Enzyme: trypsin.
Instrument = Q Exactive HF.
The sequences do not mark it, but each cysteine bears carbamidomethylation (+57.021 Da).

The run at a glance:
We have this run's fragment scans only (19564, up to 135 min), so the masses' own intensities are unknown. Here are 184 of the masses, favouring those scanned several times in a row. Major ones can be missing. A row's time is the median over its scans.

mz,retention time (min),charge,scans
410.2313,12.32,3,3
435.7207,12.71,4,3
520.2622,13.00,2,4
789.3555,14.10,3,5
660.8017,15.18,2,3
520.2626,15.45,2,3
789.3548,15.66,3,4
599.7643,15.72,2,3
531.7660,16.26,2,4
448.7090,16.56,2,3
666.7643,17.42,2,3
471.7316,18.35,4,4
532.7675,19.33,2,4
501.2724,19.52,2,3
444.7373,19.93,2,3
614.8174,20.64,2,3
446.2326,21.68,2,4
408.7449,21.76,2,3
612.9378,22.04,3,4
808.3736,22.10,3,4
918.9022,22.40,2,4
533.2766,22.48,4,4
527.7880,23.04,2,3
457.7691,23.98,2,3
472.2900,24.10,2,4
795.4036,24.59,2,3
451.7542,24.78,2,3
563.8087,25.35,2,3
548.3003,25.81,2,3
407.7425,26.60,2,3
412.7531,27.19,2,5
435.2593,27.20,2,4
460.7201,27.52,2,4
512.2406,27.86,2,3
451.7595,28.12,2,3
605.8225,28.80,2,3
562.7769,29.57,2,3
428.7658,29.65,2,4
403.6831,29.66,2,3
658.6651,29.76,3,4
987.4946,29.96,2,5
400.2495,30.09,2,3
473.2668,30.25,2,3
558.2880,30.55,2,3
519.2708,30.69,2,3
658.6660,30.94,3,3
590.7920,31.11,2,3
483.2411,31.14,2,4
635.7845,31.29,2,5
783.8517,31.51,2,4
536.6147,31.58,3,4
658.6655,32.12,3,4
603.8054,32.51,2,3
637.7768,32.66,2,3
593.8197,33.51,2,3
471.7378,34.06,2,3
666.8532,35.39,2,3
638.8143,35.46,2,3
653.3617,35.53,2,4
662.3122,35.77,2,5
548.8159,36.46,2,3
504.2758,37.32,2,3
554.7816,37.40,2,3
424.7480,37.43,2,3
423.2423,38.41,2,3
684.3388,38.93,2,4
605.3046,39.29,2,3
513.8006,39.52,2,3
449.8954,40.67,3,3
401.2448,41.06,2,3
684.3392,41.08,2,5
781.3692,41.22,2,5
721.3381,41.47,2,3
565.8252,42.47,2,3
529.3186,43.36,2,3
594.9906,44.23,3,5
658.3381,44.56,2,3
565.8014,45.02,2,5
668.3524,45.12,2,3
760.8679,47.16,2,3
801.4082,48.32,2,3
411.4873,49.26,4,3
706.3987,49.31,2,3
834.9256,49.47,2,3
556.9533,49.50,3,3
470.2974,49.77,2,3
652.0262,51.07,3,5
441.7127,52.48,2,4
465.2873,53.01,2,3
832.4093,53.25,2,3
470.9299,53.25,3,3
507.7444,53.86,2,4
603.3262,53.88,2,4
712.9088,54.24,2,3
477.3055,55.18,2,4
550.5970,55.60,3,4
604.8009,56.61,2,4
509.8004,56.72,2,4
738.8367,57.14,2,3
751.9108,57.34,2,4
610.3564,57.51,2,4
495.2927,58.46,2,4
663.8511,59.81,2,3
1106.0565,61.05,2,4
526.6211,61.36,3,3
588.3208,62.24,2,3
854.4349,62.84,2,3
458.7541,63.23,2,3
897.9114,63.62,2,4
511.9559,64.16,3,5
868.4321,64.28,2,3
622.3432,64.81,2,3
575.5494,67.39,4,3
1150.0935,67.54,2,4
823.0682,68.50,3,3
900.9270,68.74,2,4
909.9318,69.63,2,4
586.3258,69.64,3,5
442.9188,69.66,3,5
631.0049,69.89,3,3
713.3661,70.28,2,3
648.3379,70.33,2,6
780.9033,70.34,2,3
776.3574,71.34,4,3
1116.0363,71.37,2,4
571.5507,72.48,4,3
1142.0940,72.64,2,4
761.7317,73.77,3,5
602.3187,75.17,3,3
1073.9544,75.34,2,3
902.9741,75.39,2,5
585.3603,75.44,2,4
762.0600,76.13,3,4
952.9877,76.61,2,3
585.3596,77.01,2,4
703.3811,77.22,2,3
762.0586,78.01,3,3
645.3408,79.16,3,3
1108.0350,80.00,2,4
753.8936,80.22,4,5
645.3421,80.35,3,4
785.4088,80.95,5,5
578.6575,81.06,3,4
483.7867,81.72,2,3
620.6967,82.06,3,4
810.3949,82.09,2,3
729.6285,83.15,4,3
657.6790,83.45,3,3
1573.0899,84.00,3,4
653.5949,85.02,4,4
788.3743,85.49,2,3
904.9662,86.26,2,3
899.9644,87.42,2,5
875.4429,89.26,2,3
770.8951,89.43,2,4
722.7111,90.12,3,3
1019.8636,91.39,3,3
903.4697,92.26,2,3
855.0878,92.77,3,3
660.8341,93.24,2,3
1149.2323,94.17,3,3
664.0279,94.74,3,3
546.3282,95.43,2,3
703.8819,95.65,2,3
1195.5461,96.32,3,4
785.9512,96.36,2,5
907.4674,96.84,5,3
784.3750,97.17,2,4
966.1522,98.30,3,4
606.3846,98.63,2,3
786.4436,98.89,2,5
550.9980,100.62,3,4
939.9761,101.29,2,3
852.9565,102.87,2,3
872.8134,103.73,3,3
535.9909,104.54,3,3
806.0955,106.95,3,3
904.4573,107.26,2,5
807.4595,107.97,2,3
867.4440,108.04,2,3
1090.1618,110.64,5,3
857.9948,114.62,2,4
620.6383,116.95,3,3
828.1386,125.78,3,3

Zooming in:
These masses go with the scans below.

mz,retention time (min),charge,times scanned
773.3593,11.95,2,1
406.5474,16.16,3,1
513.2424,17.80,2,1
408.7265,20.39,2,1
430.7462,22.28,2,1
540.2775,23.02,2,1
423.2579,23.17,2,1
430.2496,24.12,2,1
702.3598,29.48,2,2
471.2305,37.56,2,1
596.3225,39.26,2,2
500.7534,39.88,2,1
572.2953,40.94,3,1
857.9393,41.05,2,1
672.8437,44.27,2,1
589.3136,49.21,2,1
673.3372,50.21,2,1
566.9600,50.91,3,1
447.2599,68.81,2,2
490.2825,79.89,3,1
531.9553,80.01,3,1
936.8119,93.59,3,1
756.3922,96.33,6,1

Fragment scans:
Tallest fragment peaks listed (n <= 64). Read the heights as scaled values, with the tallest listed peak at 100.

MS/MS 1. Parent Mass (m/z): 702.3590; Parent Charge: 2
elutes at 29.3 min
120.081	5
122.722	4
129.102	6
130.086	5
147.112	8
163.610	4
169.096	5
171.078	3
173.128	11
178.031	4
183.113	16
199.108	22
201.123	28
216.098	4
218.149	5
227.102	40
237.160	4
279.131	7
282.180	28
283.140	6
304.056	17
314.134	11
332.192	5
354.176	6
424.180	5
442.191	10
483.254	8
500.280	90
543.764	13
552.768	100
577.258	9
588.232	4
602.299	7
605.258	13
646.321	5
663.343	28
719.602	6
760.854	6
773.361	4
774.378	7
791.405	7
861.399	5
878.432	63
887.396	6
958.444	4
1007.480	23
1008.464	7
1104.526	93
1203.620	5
Call: ISVPESQYPANAK
Match confidence: 0.99
Fragment annotation: 129.10 [y_1-H2O], 130.09 [y_1-NH3], 147.11 [y_1], 169.10 [int(PA)], 173.13 [a_2], 183.11 [b_2-H2O], 199.11 [int(PE-CO)], 201.12 [b_2], 216.10 [int(SQ)], 218.15 [y_2], 227.10 [int(PE)], 282.18 [b_3-H2O], 283.14 [int(PAN)], 314.13 [int(PES)], 332.19 [y_3], 354.18 [int(PANA)], 442.19 [int(PESQ)], 483.25 [y_5-NH3], 500.28 [y_5], 543.76 [y_10-H2O++], 552.77 [y_10++], 602.30 [y_11++], 605.26 [int(PESQY)], 646.32 [y_6-NH3], 663.34 [y_6], 774.38 [y_7-NH3], 791.41 [y_7], 861.40 [y_8-NH3], 878.43 [y_8], 1007.48 [y_9], 1104.53 [y_10]

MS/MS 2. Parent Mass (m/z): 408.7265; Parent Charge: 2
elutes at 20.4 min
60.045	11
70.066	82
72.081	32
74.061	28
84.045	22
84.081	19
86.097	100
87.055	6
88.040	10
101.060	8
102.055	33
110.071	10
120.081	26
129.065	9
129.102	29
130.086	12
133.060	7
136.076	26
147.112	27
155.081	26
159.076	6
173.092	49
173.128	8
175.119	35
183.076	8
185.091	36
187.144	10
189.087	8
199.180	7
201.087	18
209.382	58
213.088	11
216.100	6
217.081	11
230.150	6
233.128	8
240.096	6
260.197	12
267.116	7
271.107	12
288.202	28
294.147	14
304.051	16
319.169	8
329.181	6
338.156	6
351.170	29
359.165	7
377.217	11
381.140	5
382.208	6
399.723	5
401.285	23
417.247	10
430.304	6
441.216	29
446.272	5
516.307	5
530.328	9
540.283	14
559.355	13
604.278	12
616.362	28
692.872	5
Call: AEGEGLLK
Match confidence: 0.95
Fragment annotation: 84.05 [E-H2O immonium], 84.08 [K-NH3 immonium], 86.10 [L/I immonium], 102.06 [E immonium], 129.10 [y_1-H2O], 130.09 [y_1-NH3], 147.11 [y_1], 173.09 [a_2], 183.08 [b_2-H2O], 201.09 [b_2], 240.10 [b_3-H2O], 260.20 [y_2], 399.72 [p-H2O++], 430.30 [y_4], 559.36 [y_5], 616.36 [y_6]

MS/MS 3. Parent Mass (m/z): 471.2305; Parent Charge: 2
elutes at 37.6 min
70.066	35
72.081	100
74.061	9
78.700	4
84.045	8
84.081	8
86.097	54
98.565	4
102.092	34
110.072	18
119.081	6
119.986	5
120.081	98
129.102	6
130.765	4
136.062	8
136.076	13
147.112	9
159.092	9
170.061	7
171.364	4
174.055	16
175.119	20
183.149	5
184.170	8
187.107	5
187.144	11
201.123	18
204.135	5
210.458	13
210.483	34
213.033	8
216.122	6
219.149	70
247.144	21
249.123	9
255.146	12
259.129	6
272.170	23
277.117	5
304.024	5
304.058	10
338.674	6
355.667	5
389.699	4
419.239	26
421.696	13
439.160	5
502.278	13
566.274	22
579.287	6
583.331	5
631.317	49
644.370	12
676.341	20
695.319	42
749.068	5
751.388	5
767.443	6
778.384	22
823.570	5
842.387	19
Call: VFEM(ox)FPR
Match confidence: 0.99
Fragment annotation: 70.07 [P immonium], 72.08 [V immonium], 84.05 [E-H2O immonium], 120.08 [F immonium], 175.12 [y_1], 219.15 [a_2], 247.14 [b_2], 249.12 [int(FE-CO)], 255.15 [y_2-NH3], 272.17 [y_2], 277.12 [int(FE)], 389.70 [y_6-CH4SO++], 419.24 [y_3], 421.70 [y_6++], 502.28 [y_4-CH4SO], 566.27 [y_4], 631.32 [y_5-CH4SO], 695.32 [y_5], 778.38 [y_6-CH4SO], 842.39 [y_6]

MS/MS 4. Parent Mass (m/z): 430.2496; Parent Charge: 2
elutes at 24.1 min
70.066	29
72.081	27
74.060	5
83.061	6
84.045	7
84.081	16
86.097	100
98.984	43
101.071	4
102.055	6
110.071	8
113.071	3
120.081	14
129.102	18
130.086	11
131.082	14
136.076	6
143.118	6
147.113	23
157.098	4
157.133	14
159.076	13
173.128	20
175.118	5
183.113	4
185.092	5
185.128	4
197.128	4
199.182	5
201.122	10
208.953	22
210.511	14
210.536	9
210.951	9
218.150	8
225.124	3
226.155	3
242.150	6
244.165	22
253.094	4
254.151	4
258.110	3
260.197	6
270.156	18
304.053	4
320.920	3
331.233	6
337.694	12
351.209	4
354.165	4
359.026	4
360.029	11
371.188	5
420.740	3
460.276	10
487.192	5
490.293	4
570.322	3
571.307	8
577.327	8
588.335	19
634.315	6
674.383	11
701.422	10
Call: ASLQELAK
Match confidence: 0.99
Fragment annotation: 84.05 [E-H2O immonium], 84.08 [K-NH3 immonium], 86.10 [L/I immonium], 101.07 [Q immonium], 102.06 [E immonium], 129.10 [y_1-H2O], 130.09 [y_1-NH3], 131.08 [a_2], 147.11 [y_1], 159.08 [b_2], 201.12 [y_2-NH3], 218.15 [y_2], 244.17 [a_3], 254.15 [b_3-H2O], 331.23 [y_3], 351.21 [y_6++], 460.28 [y_4], 570.32 [y_5-H2O], 571.31 [y_5-NH3], 588.34 [y_5], 701.42 [y_6]

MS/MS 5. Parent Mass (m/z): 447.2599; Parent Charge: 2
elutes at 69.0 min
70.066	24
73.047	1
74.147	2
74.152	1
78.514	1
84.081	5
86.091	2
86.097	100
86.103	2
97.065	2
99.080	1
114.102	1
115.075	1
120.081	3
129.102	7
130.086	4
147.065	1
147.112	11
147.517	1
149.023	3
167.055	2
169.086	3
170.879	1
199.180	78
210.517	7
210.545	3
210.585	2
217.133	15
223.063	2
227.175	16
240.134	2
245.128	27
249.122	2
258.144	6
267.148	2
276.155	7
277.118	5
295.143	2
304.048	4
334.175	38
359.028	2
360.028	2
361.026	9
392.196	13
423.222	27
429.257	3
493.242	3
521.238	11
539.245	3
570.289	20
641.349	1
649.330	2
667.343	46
Call: LLPFFEK
Match confidence: 0.99
Fragment annotation: 70.07 [P immonium], 84.08 [K-NH3 immonium], 86.10 [L/I immonium], 120.08 [F immonium], 129.10 [y_1-H2O], 130.09 [y_1-NH3], 147.11 [y_1], 199.18 [a_2], 217.13 [int(PF-CO)], 227.18 [b_2], 245.13 [int(PF)], 249.12 [int(FE-CO)], 258.14 [y_2-H2O], 267.15 [int(FF-CO)], 276.16 [y_2], 277.12 [int(FE)], 295.14 [int(FF)], 334.18 [y_5++], 392.20 [int(PFF)], 423.22 [y_3], 521.24 [int(PFFE)], 570.29 [y_4], 649.33 [y_5-H2O], 667.34 [y_5]

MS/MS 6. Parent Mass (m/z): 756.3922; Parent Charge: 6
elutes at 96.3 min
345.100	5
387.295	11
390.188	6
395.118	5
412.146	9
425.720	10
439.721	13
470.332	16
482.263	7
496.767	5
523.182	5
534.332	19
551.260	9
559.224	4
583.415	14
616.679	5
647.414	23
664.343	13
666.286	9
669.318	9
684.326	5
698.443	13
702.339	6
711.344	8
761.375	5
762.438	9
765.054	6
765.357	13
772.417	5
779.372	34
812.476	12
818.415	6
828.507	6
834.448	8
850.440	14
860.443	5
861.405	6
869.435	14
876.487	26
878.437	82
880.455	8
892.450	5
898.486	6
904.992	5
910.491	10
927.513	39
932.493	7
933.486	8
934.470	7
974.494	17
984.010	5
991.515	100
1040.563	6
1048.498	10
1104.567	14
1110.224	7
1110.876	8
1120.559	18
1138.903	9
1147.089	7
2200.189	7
Call: not identified

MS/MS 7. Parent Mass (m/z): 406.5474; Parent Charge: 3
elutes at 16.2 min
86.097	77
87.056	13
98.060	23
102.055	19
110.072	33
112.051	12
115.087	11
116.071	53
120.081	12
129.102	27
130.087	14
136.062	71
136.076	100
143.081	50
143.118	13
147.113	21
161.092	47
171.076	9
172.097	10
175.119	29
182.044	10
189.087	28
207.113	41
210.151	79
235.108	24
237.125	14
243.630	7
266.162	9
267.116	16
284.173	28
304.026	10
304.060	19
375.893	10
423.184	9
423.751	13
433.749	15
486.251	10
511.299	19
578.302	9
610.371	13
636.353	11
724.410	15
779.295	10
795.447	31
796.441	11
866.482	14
Call: STYAANVNIHK
Match confidence: 0.99
Fragment annotation: 86.10 [L/I immonium], 87.06 [N immonium], 110.07 [H immonium], 115.09 [int(AA-CO)], 129.10 [y_1-H2O], 130.09 [y_1-NH3], 136.08 [Y immonium], 143.08 [int(AA)], 147.11 [y_1], 161.09 [a_2], 171.08 [b_2-H2O], 189.09 [b_2], 207.11 [int(YA-CO)], 235.11 [int(YA)], 266.16 [y_2-H2O], 284.17 [y_2], 423.18 [b_4], 433.75 [y_8++], 511.30 [y_4], 610.37 [y_5], 724.41 [y_6], 795.45 [y_7], 866.48 [y_8]

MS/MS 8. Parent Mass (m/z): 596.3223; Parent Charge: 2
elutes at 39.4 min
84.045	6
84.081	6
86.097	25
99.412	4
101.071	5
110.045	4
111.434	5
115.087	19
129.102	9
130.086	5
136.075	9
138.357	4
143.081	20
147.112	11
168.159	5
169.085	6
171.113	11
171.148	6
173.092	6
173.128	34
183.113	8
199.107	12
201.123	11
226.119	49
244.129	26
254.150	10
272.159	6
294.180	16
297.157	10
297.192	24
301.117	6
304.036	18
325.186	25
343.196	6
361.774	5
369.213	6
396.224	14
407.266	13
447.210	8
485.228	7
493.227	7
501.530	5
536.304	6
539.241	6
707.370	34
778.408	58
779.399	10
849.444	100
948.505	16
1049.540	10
Call: AATVAAGNELFK
Match confidence: 0.99
Fragment annotation: 84.05 [E-H2O immonium], 84.08 [K-NH3 immonium], 86.10 [L/I immonium], 115.09 [a_2], 129.10 [y_1-H2O], 130.09 [y_1-NH3], 143.08 [b_2], 147.11 [y_1], 171.11 [int(VA)], 173.09 [int(AT)], 173.13 [int(TV-CO)], 183.11 [int(TV-H2O)], 201.12 [int(TV)], 226.12 [b_3-H2O], 244.13 [b_3], 254.15 [int(ATV-H2O)], 272.16 [int(ATV)], 294.18 [y_2], 325.19 [b_4-H2O], 343.20 [b_4], 396.22 [b_5-H2O], 407.27 [y_3], 536.30 [y_4], 707.37 [y_6], 778.41 [y_7], 849.44 [y_8], 948.51 [y_9]

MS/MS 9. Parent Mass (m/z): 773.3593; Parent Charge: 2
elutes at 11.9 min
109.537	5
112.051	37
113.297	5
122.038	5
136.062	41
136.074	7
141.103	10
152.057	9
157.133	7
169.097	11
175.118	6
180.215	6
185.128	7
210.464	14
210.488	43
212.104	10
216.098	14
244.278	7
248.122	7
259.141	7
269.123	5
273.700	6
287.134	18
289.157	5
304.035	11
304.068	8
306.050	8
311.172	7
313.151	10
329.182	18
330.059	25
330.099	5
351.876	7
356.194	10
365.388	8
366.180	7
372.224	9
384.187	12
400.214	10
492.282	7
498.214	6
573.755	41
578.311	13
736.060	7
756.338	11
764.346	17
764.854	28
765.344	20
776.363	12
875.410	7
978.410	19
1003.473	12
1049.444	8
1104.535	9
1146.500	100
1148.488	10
Call: LASGAPASDNETQER
Match confidence: 0.99
Fragment annotation: 157.13 [a_2], 175.12 [y_1], 185.13 [b_2], 216.10 [int(ASG)], 287.13 [y_2-NH3], 311.17 [b_4-H2O], 313.15 [int(SGAP)], 329.18 [b_4], 372.22 [a_5], 400.21 [b_5], 573.76 [y_10++], 764.35 [p-H2O++], 764.85 [p-NH3++], 776.36 [y_6], 978.41 [y_8], 1049.44 [y_9], 1146.50 [y_10]

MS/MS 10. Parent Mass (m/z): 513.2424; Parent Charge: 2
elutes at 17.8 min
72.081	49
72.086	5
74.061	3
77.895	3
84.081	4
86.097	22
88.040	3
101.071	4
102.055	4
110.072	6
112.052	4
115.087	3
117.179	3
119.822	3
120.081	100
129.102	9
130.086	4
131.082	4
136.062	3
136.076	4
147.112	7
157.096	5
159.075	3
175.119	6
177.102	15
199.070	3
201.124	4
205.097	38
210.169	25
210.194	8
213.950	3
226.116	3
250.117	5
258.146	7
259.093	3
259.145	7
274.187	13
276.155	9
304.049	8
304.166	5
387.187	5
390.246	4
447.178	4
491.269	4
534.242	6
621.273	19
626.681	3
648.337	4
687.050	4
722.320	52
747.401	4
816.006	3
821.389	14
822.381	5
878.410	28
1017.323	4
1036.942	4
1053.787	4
Call: FGVTSEEEK
Match confidence: 0.99
Fragment annotation: 72.08 [V immonium], 74.06 [T immonium], 84.08 [K-NH3 immonium], 102.06 [E immonium], 120.08 [F immonium], 129.10 [y_1-H2O], 130.09 [y_1-NH3], 147.11 [y_1], 157.10 [int(GV)], 177.10 [a_2], 201.12 [int(VT)], 205.10 [b_2], 258.15 [y_2-H2O], 259.09 [int(EE)], 276.16 [y_2], 304.17 [b_3], 387.19 [y_3-H2O], 534.24 [y_4], 621.27 [y_5], 722.32 [y_6], 821.39 [y_7], 878.41 [y_8]

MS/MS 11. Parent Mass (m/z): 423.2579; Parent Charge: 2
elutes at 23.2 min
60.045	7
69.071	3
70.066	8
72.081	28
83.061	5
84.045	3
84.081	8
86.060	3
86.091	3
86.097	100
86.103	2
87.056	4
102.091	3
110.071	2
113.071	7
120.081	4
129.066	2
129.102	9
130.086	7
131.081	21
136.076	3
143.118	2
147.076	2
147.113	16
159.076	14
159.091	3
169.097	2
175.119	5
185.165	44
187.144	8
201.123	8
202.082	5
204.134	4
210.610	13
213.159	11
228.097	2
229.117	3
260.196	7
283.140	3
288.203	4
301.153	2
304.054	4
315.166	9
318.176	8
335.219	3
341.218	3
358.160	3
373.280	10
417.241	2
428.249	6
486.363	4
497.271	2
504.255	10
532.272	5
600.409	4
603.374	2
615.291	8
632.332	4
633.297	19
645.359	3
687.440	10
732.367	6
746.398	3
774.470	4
Call: ASSNILIK
Match confidence: 0.99
Fragment annotation: 60.05 [S immonium], 84.08 [K-NH3 immonium], 86.10 [L/I immonium], 87.06 [N immonium], 129.10 [y_1-H2O], 130.09 [y_1-NH3], 131.08 [a_2], 147.11 [y_1], 159.08 [b_2], 228.10 [b_3-H2O], 260.20 [y_2], 315.17 [int(SNI)], 335.22 [y_6-H2O++], 341.22 [int(NIL)], 373.28 [y_3], 428.25 [int(SNIL)], 486.36 [y_4], 600.41 [y_5], 687.44 [y_6], 774.47 [y_7]
Further peaks fit a co-eluting peptide: IVEWNGK [z=2] - 204.13 [y_2], 213.16 [b_2], 318.18 [y_3], 504.26 [y_4], 633.30 [y_5], 732.37 [y_6]

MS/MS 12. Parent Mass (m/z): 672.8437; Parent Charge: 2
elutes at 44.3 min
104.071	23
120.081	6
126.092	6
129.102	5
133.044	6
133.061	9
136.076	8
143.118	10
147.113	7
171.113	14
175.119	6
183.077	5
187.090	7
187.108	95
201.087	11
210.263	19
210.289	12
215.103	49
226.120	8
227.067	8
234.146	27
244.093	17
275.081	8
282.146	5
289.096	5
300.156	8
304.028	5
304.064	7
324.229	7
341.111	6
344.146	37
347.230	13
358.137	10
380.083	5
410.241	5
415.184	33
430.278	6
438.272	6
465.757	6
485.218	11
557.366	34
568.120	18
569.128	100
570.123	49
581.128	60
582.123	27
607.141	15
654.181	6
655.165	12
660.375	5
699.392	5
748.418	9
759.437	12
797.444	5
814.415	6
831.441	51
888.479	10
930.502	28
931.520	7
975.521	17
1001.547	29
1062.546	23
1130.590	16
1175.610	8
Call: DVEAVCNPIISK
Match confidence: 0.99
Fragment annotation: 129.10 [y_1-H2O], 133.04 [C(cam) immonium], 147.11 [y_1], 187.11 [a_2], 215.10 [b_2], 234.15 [y_2], 282.15 [int(VEA-H2O)], 300.16 [int(VEA)], 324.23 [int(PII)], 344.15 [b_3], 347.23 [y_3], 415.18 [b_4], 438.27 [int(NPII)], 465.76 [y_8++], 485.22 [int(CNPI)], 557.37 [y_5], 814.42 [y_7-NH3], 831.44 [y_7], 930.50 [y_8], 1001.55 [y_9], 1130.59 [y_10]
Further peaks fit a co-eluting peptide: VALSSETEVALAR [z=2] - 171.11 [b_2], 175.12 [y_1], 430.28 [y_4], 759.44 [y_7], 888.48 [y_8], 1062.55 [y_10]

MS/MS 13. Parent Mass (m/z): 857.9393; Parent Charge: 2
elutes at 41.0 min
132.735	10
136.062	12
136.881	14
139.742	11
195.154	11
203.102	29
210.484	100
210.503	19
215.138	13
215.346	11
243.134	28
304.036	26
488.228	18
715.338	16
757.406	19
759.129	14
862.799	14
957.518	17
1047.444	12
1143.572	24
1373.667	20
Call: ELVTEGESIVAVHGM(ox)K
Match confidence: 0.90
Fragment annotation: 215.14 [a_2], 243.13 [b_2], 488.23 [y_4], 757.41 [y_7], 957.52 [y_9], 1143.57 [y_11], 1373.67 [y_13]

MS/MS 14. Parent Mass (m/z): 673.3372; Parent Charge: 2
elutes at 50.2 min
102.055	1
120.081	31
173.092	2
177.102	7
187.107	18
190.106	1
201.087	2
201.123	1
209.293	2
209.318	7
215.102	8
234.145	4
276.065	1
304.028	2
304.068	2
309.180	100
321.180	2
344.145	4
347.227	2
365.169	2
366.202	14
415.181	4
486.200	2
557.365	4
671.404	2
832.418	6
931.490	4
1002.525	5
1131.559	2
Against scan 12, the neutral mass is about 0.99 Da heavier. The peaks in common include scan 12's b_2, b_3, b_4, y_2, y_3 and y_5. Shifted by that mass: that scan's y_7 to 832.42, y_8 to 931.49, y_9 to 1002.53, y_10 to 1131.56.
Call: DVEAVCN(deam)PIISK
Match confidence: 0.98
Fragment annotation: 102.06 [E immonium], 187.11 [a_2], 215.10 [b_2], 234.15 [y_2], 344.15 [b_3], 347.23 [y_3], 415.18 [b_4], 486.20 [int(CN(deam)PI)], 557.37 [y_5], 832.42 [y_7], 931.49 [y_8], 1002.53 [y_9], 1131.56 [y_10]

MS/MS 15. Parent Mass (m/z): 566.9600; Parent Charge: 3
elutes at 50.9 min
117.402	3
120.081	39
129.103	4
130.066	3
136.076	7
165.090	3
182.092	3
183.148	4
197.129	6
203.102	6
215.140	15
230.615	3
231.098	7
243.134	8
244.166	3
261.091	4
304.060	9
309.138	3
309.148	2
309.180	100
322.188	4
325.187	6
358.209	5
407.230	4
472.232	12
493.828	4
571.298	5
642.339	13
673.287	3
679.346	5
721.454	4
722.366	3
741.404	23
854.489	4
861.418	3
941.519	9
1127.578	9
Compared with scan 13, this peptide measures about 16.01 Da lighter. The peaks in common include that scan's b_2. Moved by the same mass: that scan's y_4 to 472.23, y_7 to 741.40, y_9 to 941.52, y_11 to 1127.58.
Call: ELVTEGESIVAVHGMK
Match confidence: 0.99
Fragment annotation: 129.10 [y_1-H2O], 215.14 [a_2], 243.13 [b_2], 472.23 [y_4], 571.30 [y_5], 642.34 [y_6], 679.35 [y_13++], 741.40 [y_7], 854.49 [y_8], 941.52 [y_9], 1127.58 [y_11]

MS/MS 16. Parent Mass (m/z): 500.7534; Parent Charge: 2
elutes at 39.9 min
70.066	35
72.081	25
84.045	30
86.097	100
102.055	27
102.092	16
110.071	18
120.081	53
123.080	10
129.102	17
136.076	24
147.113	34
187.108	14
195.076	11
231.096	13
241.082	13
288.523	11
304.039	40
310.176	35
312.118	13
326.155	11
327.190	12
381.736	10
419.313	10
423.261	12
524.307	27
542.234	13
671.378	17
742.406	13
Call: EEAFTIYK
Match confidence: 0.99
Fragment annotation: 84.05 [E-H2O immonium], 86.10 [L/I immonium], 102.06 [a_1], 120.08 [F immonium], 129.10 [y_1-H2O], 136.08 [Y immonium], 147.11 [y_1], 231.10 [a_2], 241.08 [b_2-H2O], 310.18 [y_2], 312.12 [b_3-H2O], 327.19 [y_5-H2O++], 423.26 [y_3], 524.31 [y_4], 671.38 [y_5], 742.41 [y_6]

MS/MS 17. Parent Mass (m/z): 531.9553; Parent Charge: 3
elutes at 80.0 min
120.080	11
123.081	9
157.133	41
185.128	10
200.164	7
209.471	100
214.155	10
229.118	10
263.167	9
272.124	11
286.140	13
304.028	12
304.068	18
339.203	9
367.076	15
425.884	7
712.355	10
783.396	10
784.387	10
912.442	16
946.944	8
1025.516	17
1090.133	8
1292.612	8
Call: AILDGVIEAAIDHEK
Match confidence: 0.90
Fragment annotation: 157.13 [a_2], 185.13 [b_2], 272.12 [int(DGV)], 286.14 [int(LDG)], 712.36 [y_6], 783.40 [y_7], 912.44 [y_8], 1025.52 [y_9]

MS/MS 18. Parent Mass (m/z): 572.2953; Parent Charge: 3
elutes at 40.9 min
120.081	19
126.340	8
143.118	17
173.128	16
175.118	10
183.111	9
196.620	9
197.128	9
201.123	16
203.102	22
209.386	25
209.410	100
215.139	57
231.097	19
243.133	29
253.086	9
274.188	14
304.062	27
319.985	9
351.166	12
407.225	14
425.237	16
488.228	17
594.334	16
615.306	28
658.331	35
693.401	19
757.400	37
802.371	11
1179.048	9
Same neutral mass as scan 13, in a different charge state and at about the same time. The peaks in common include scan 13's b_2, y_4 and y_7.
Call: ELVTEGESIVAVHGM(ox)K
Match confidence: 0.90
Fragment annotation: 215.14 [a_2], 243.13 [b_2], 351.17 [y_3], 425.24 [b_4-H2O], 488.23 [y_4], 594.33 [y_6-CH4SO], 658.33 [y_6], 693.40 [y_7-CH4SO], 757.40 [y_7]

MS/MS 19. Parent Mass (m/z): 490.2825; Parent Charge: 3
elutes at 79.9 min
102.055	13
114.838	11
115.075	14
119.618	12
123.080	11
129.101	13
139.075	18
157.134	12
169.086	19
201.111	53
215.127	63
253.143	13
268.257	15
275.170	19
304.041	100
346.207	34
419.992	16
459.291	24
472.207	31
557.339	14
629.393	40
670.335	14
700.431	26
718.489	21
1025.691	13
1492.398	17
Call: LAVQEEVAGLIAGAK
Match confidence: 0.90
Fragment annotation: 102.06 [E immonium], 129.10 [y_1-H2O], 157.13 [a_2], 275.17 [y_3], 346.21 [y_4], 459.29 [y_5], 629.39 [y_7], 670.34 [b_6], 700.43 [y_8]

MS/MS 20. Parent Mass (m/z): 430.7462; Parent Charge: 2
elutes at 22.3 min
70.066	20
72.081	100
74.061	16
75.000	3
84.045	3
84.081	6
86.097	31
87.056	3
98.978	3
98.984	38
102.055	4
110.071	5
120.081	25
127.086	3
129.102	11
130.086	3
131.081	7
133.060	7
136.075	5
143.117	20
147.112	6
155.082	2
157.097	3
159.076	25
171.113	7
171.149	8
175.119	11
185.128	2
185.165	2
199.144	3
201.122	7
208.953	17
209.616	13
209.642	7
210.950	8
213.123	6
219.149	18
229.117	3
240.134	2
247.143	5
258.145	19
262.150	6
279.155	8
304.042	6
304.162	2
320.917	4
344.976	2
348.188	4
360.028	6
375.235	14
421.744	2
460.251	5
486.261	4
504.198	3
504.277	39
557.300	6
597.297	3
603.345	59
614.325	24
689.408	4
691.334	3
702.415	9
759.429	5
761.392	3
Call: TGVVELSR
Match confidence: 0.99
Fragment annotation: 72.08 [V immonium], 74.06 [a_1], 84.05 [E-H2O immonium], 86.10 [L/I immonium], 102.06 [E immonium], 129.10 [int(GV-CO)], 131.08 [a_2], 157.10 [int(GV)], 159.08 [b_2], 171.15 [int(VV-CO)], 175.12 [y_1], 199.14 [int(VV)], 201.12 [int(LS)], 229.12 [int(VE)], 240.13 [b_3-H2O], 258.15 [b_3], 262.15 [y_2], 375.24 [y_3], 421.74 [p-H2O++], 486.26 [b_5], 504.28 [y_4], 603.35 [y_5], 702.42 [y_6], 759.43 [y_7]
Further peaks fit a co-eluting peptide: VFGPGVER [z=2] - 247.14 [b_2], 304.16 [y_2], 460.25 [y_4], 557.30 [y_5], 614.33 [y_6], 761.39 [y_7]

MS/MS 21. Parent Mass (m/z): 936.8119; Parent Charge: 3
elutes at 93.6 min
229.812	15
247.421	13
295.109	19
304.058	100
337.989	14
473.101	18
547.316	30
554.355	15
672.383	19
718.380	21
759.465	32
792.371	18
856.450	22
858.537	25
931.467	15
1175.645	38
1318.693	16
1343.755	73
Call: FM(ox)VPSDVVM(ox)LEGQPASTEVVIGLTTR
Match confidence: 0.90
Fragment annotation: 295.11 [b_2], 547.32 [y_5], 672.38 [y_13++], 759.47 [y_7], 792.37 [b_7], 858.54 [y_8], 1175.65 [y_11], 1343.76 [y_13]

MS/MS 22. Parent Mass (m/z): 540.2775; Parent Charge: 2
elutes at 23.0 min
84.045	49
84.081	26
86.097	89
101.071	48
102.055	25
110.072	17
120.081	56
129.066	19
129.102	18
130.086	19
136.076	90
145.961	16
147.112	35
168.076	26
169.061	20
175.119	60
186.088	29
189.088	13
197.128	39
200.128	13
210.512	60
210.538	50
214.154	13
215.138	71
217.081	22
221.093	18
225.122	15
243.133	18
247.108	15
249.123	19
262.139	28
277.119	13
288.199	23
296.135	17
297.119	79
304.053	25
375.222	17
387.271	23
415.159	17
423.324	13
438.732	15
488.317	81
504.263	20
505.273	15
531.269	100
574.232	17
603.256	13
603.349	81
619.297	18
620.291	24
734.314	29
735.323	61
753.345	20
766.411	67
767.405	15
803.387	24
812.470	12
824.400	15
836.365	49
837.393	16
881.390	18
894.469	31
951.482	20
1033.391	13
Call: QGQYDTVIR
Match confidence: 0.99
Fragment annotation: 84.05 [Q-NH3 immonium], 86.10 [L/I immonium], 101.07 [a_1], 136.08 [Y immonium], 168.08 [b_2-H2O], 169.06 [b_2-NH3], 175.12 [y_1], 186.09 [b_2], 189.09 [int(DT-CO)], 217.08 [int(DT)], 288.20 [y_2], 296.14 [b_3-H2O], 297.12 [b_3-NH3], 387.27 [y_3], 438.73 [y_7-H2O++], 488.32 [y_4], 531.27 [p-H2O++], 574.23 [b_5-H2O], 603.35 [y_5], 766.41 [y_6], 894.47 [y_7], 951.48 [y_8]

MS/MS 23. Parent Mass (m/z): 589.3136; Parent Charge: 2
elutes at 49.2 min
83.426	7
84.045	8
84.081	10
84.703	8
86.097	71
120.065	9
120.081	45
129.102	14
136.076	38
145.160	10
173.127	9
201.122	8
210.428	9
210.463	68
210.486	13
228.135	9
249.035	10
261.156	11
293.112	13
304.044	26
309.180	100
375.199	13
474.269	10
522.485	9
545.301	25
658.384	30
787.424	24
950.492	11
Call: GGLYELAVNGGK
Match confidence: 0.99
Fragment annotation: 84.05 [E-H2O immonium], 84.08 [K-NH3 immonium], 86.10 [L/I immonium], 129.10 [y_1-H2O], 136.08 [Y immonium], 228.14 [b_3], 261.16 [y_3], 375.20 [y_4], 474.27 [y_5], 545.30 [y_6], 658.38 [y_7], 787.42 [y_8], 950.49 [y_9]

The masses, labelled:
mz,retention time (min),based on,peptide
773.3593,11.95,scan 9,LASGAPASDNETQER
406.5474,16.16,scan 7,STYAANVNIHK
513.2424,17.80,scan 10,FGVTSEEEK
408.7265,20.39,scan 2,AEGEGLLK
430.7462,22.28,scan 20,TGVVELSR
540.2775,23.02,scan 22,QGQYDTVIR
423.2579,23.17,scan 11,ASSNILIK
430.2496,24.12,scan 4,ASLQELAK
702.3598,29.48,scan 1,ISVPESQYPANAK
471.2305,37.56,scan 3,VFEM(ox)FPR
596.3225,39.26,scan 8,AATVAAGNELFK
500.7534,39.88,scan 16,EEAFTIYK
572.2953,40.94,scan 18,ELVTEGESIVAVHGM(ox)K
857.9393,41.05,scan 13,ELVTEGESIVAVHGM(ox)K
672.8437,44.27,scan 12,DVEAVCNPIISK
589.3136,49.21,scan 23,GGLYELAVNGGK
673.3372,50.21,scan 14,DVEAVCN(deam)PIISK
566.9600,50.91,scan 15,ELVTEGESIVAVHGMK
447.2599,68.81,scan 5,LLPFFEK
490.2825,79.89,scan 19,LAVQEEVAGLIAGAK
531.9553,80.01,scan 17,AILDGVIEAAIDHEK
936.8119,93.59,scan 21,FM(ox)VPSDVVM(ox)LEGQPASTEVVIGLTTR
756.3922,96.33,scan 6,unassigned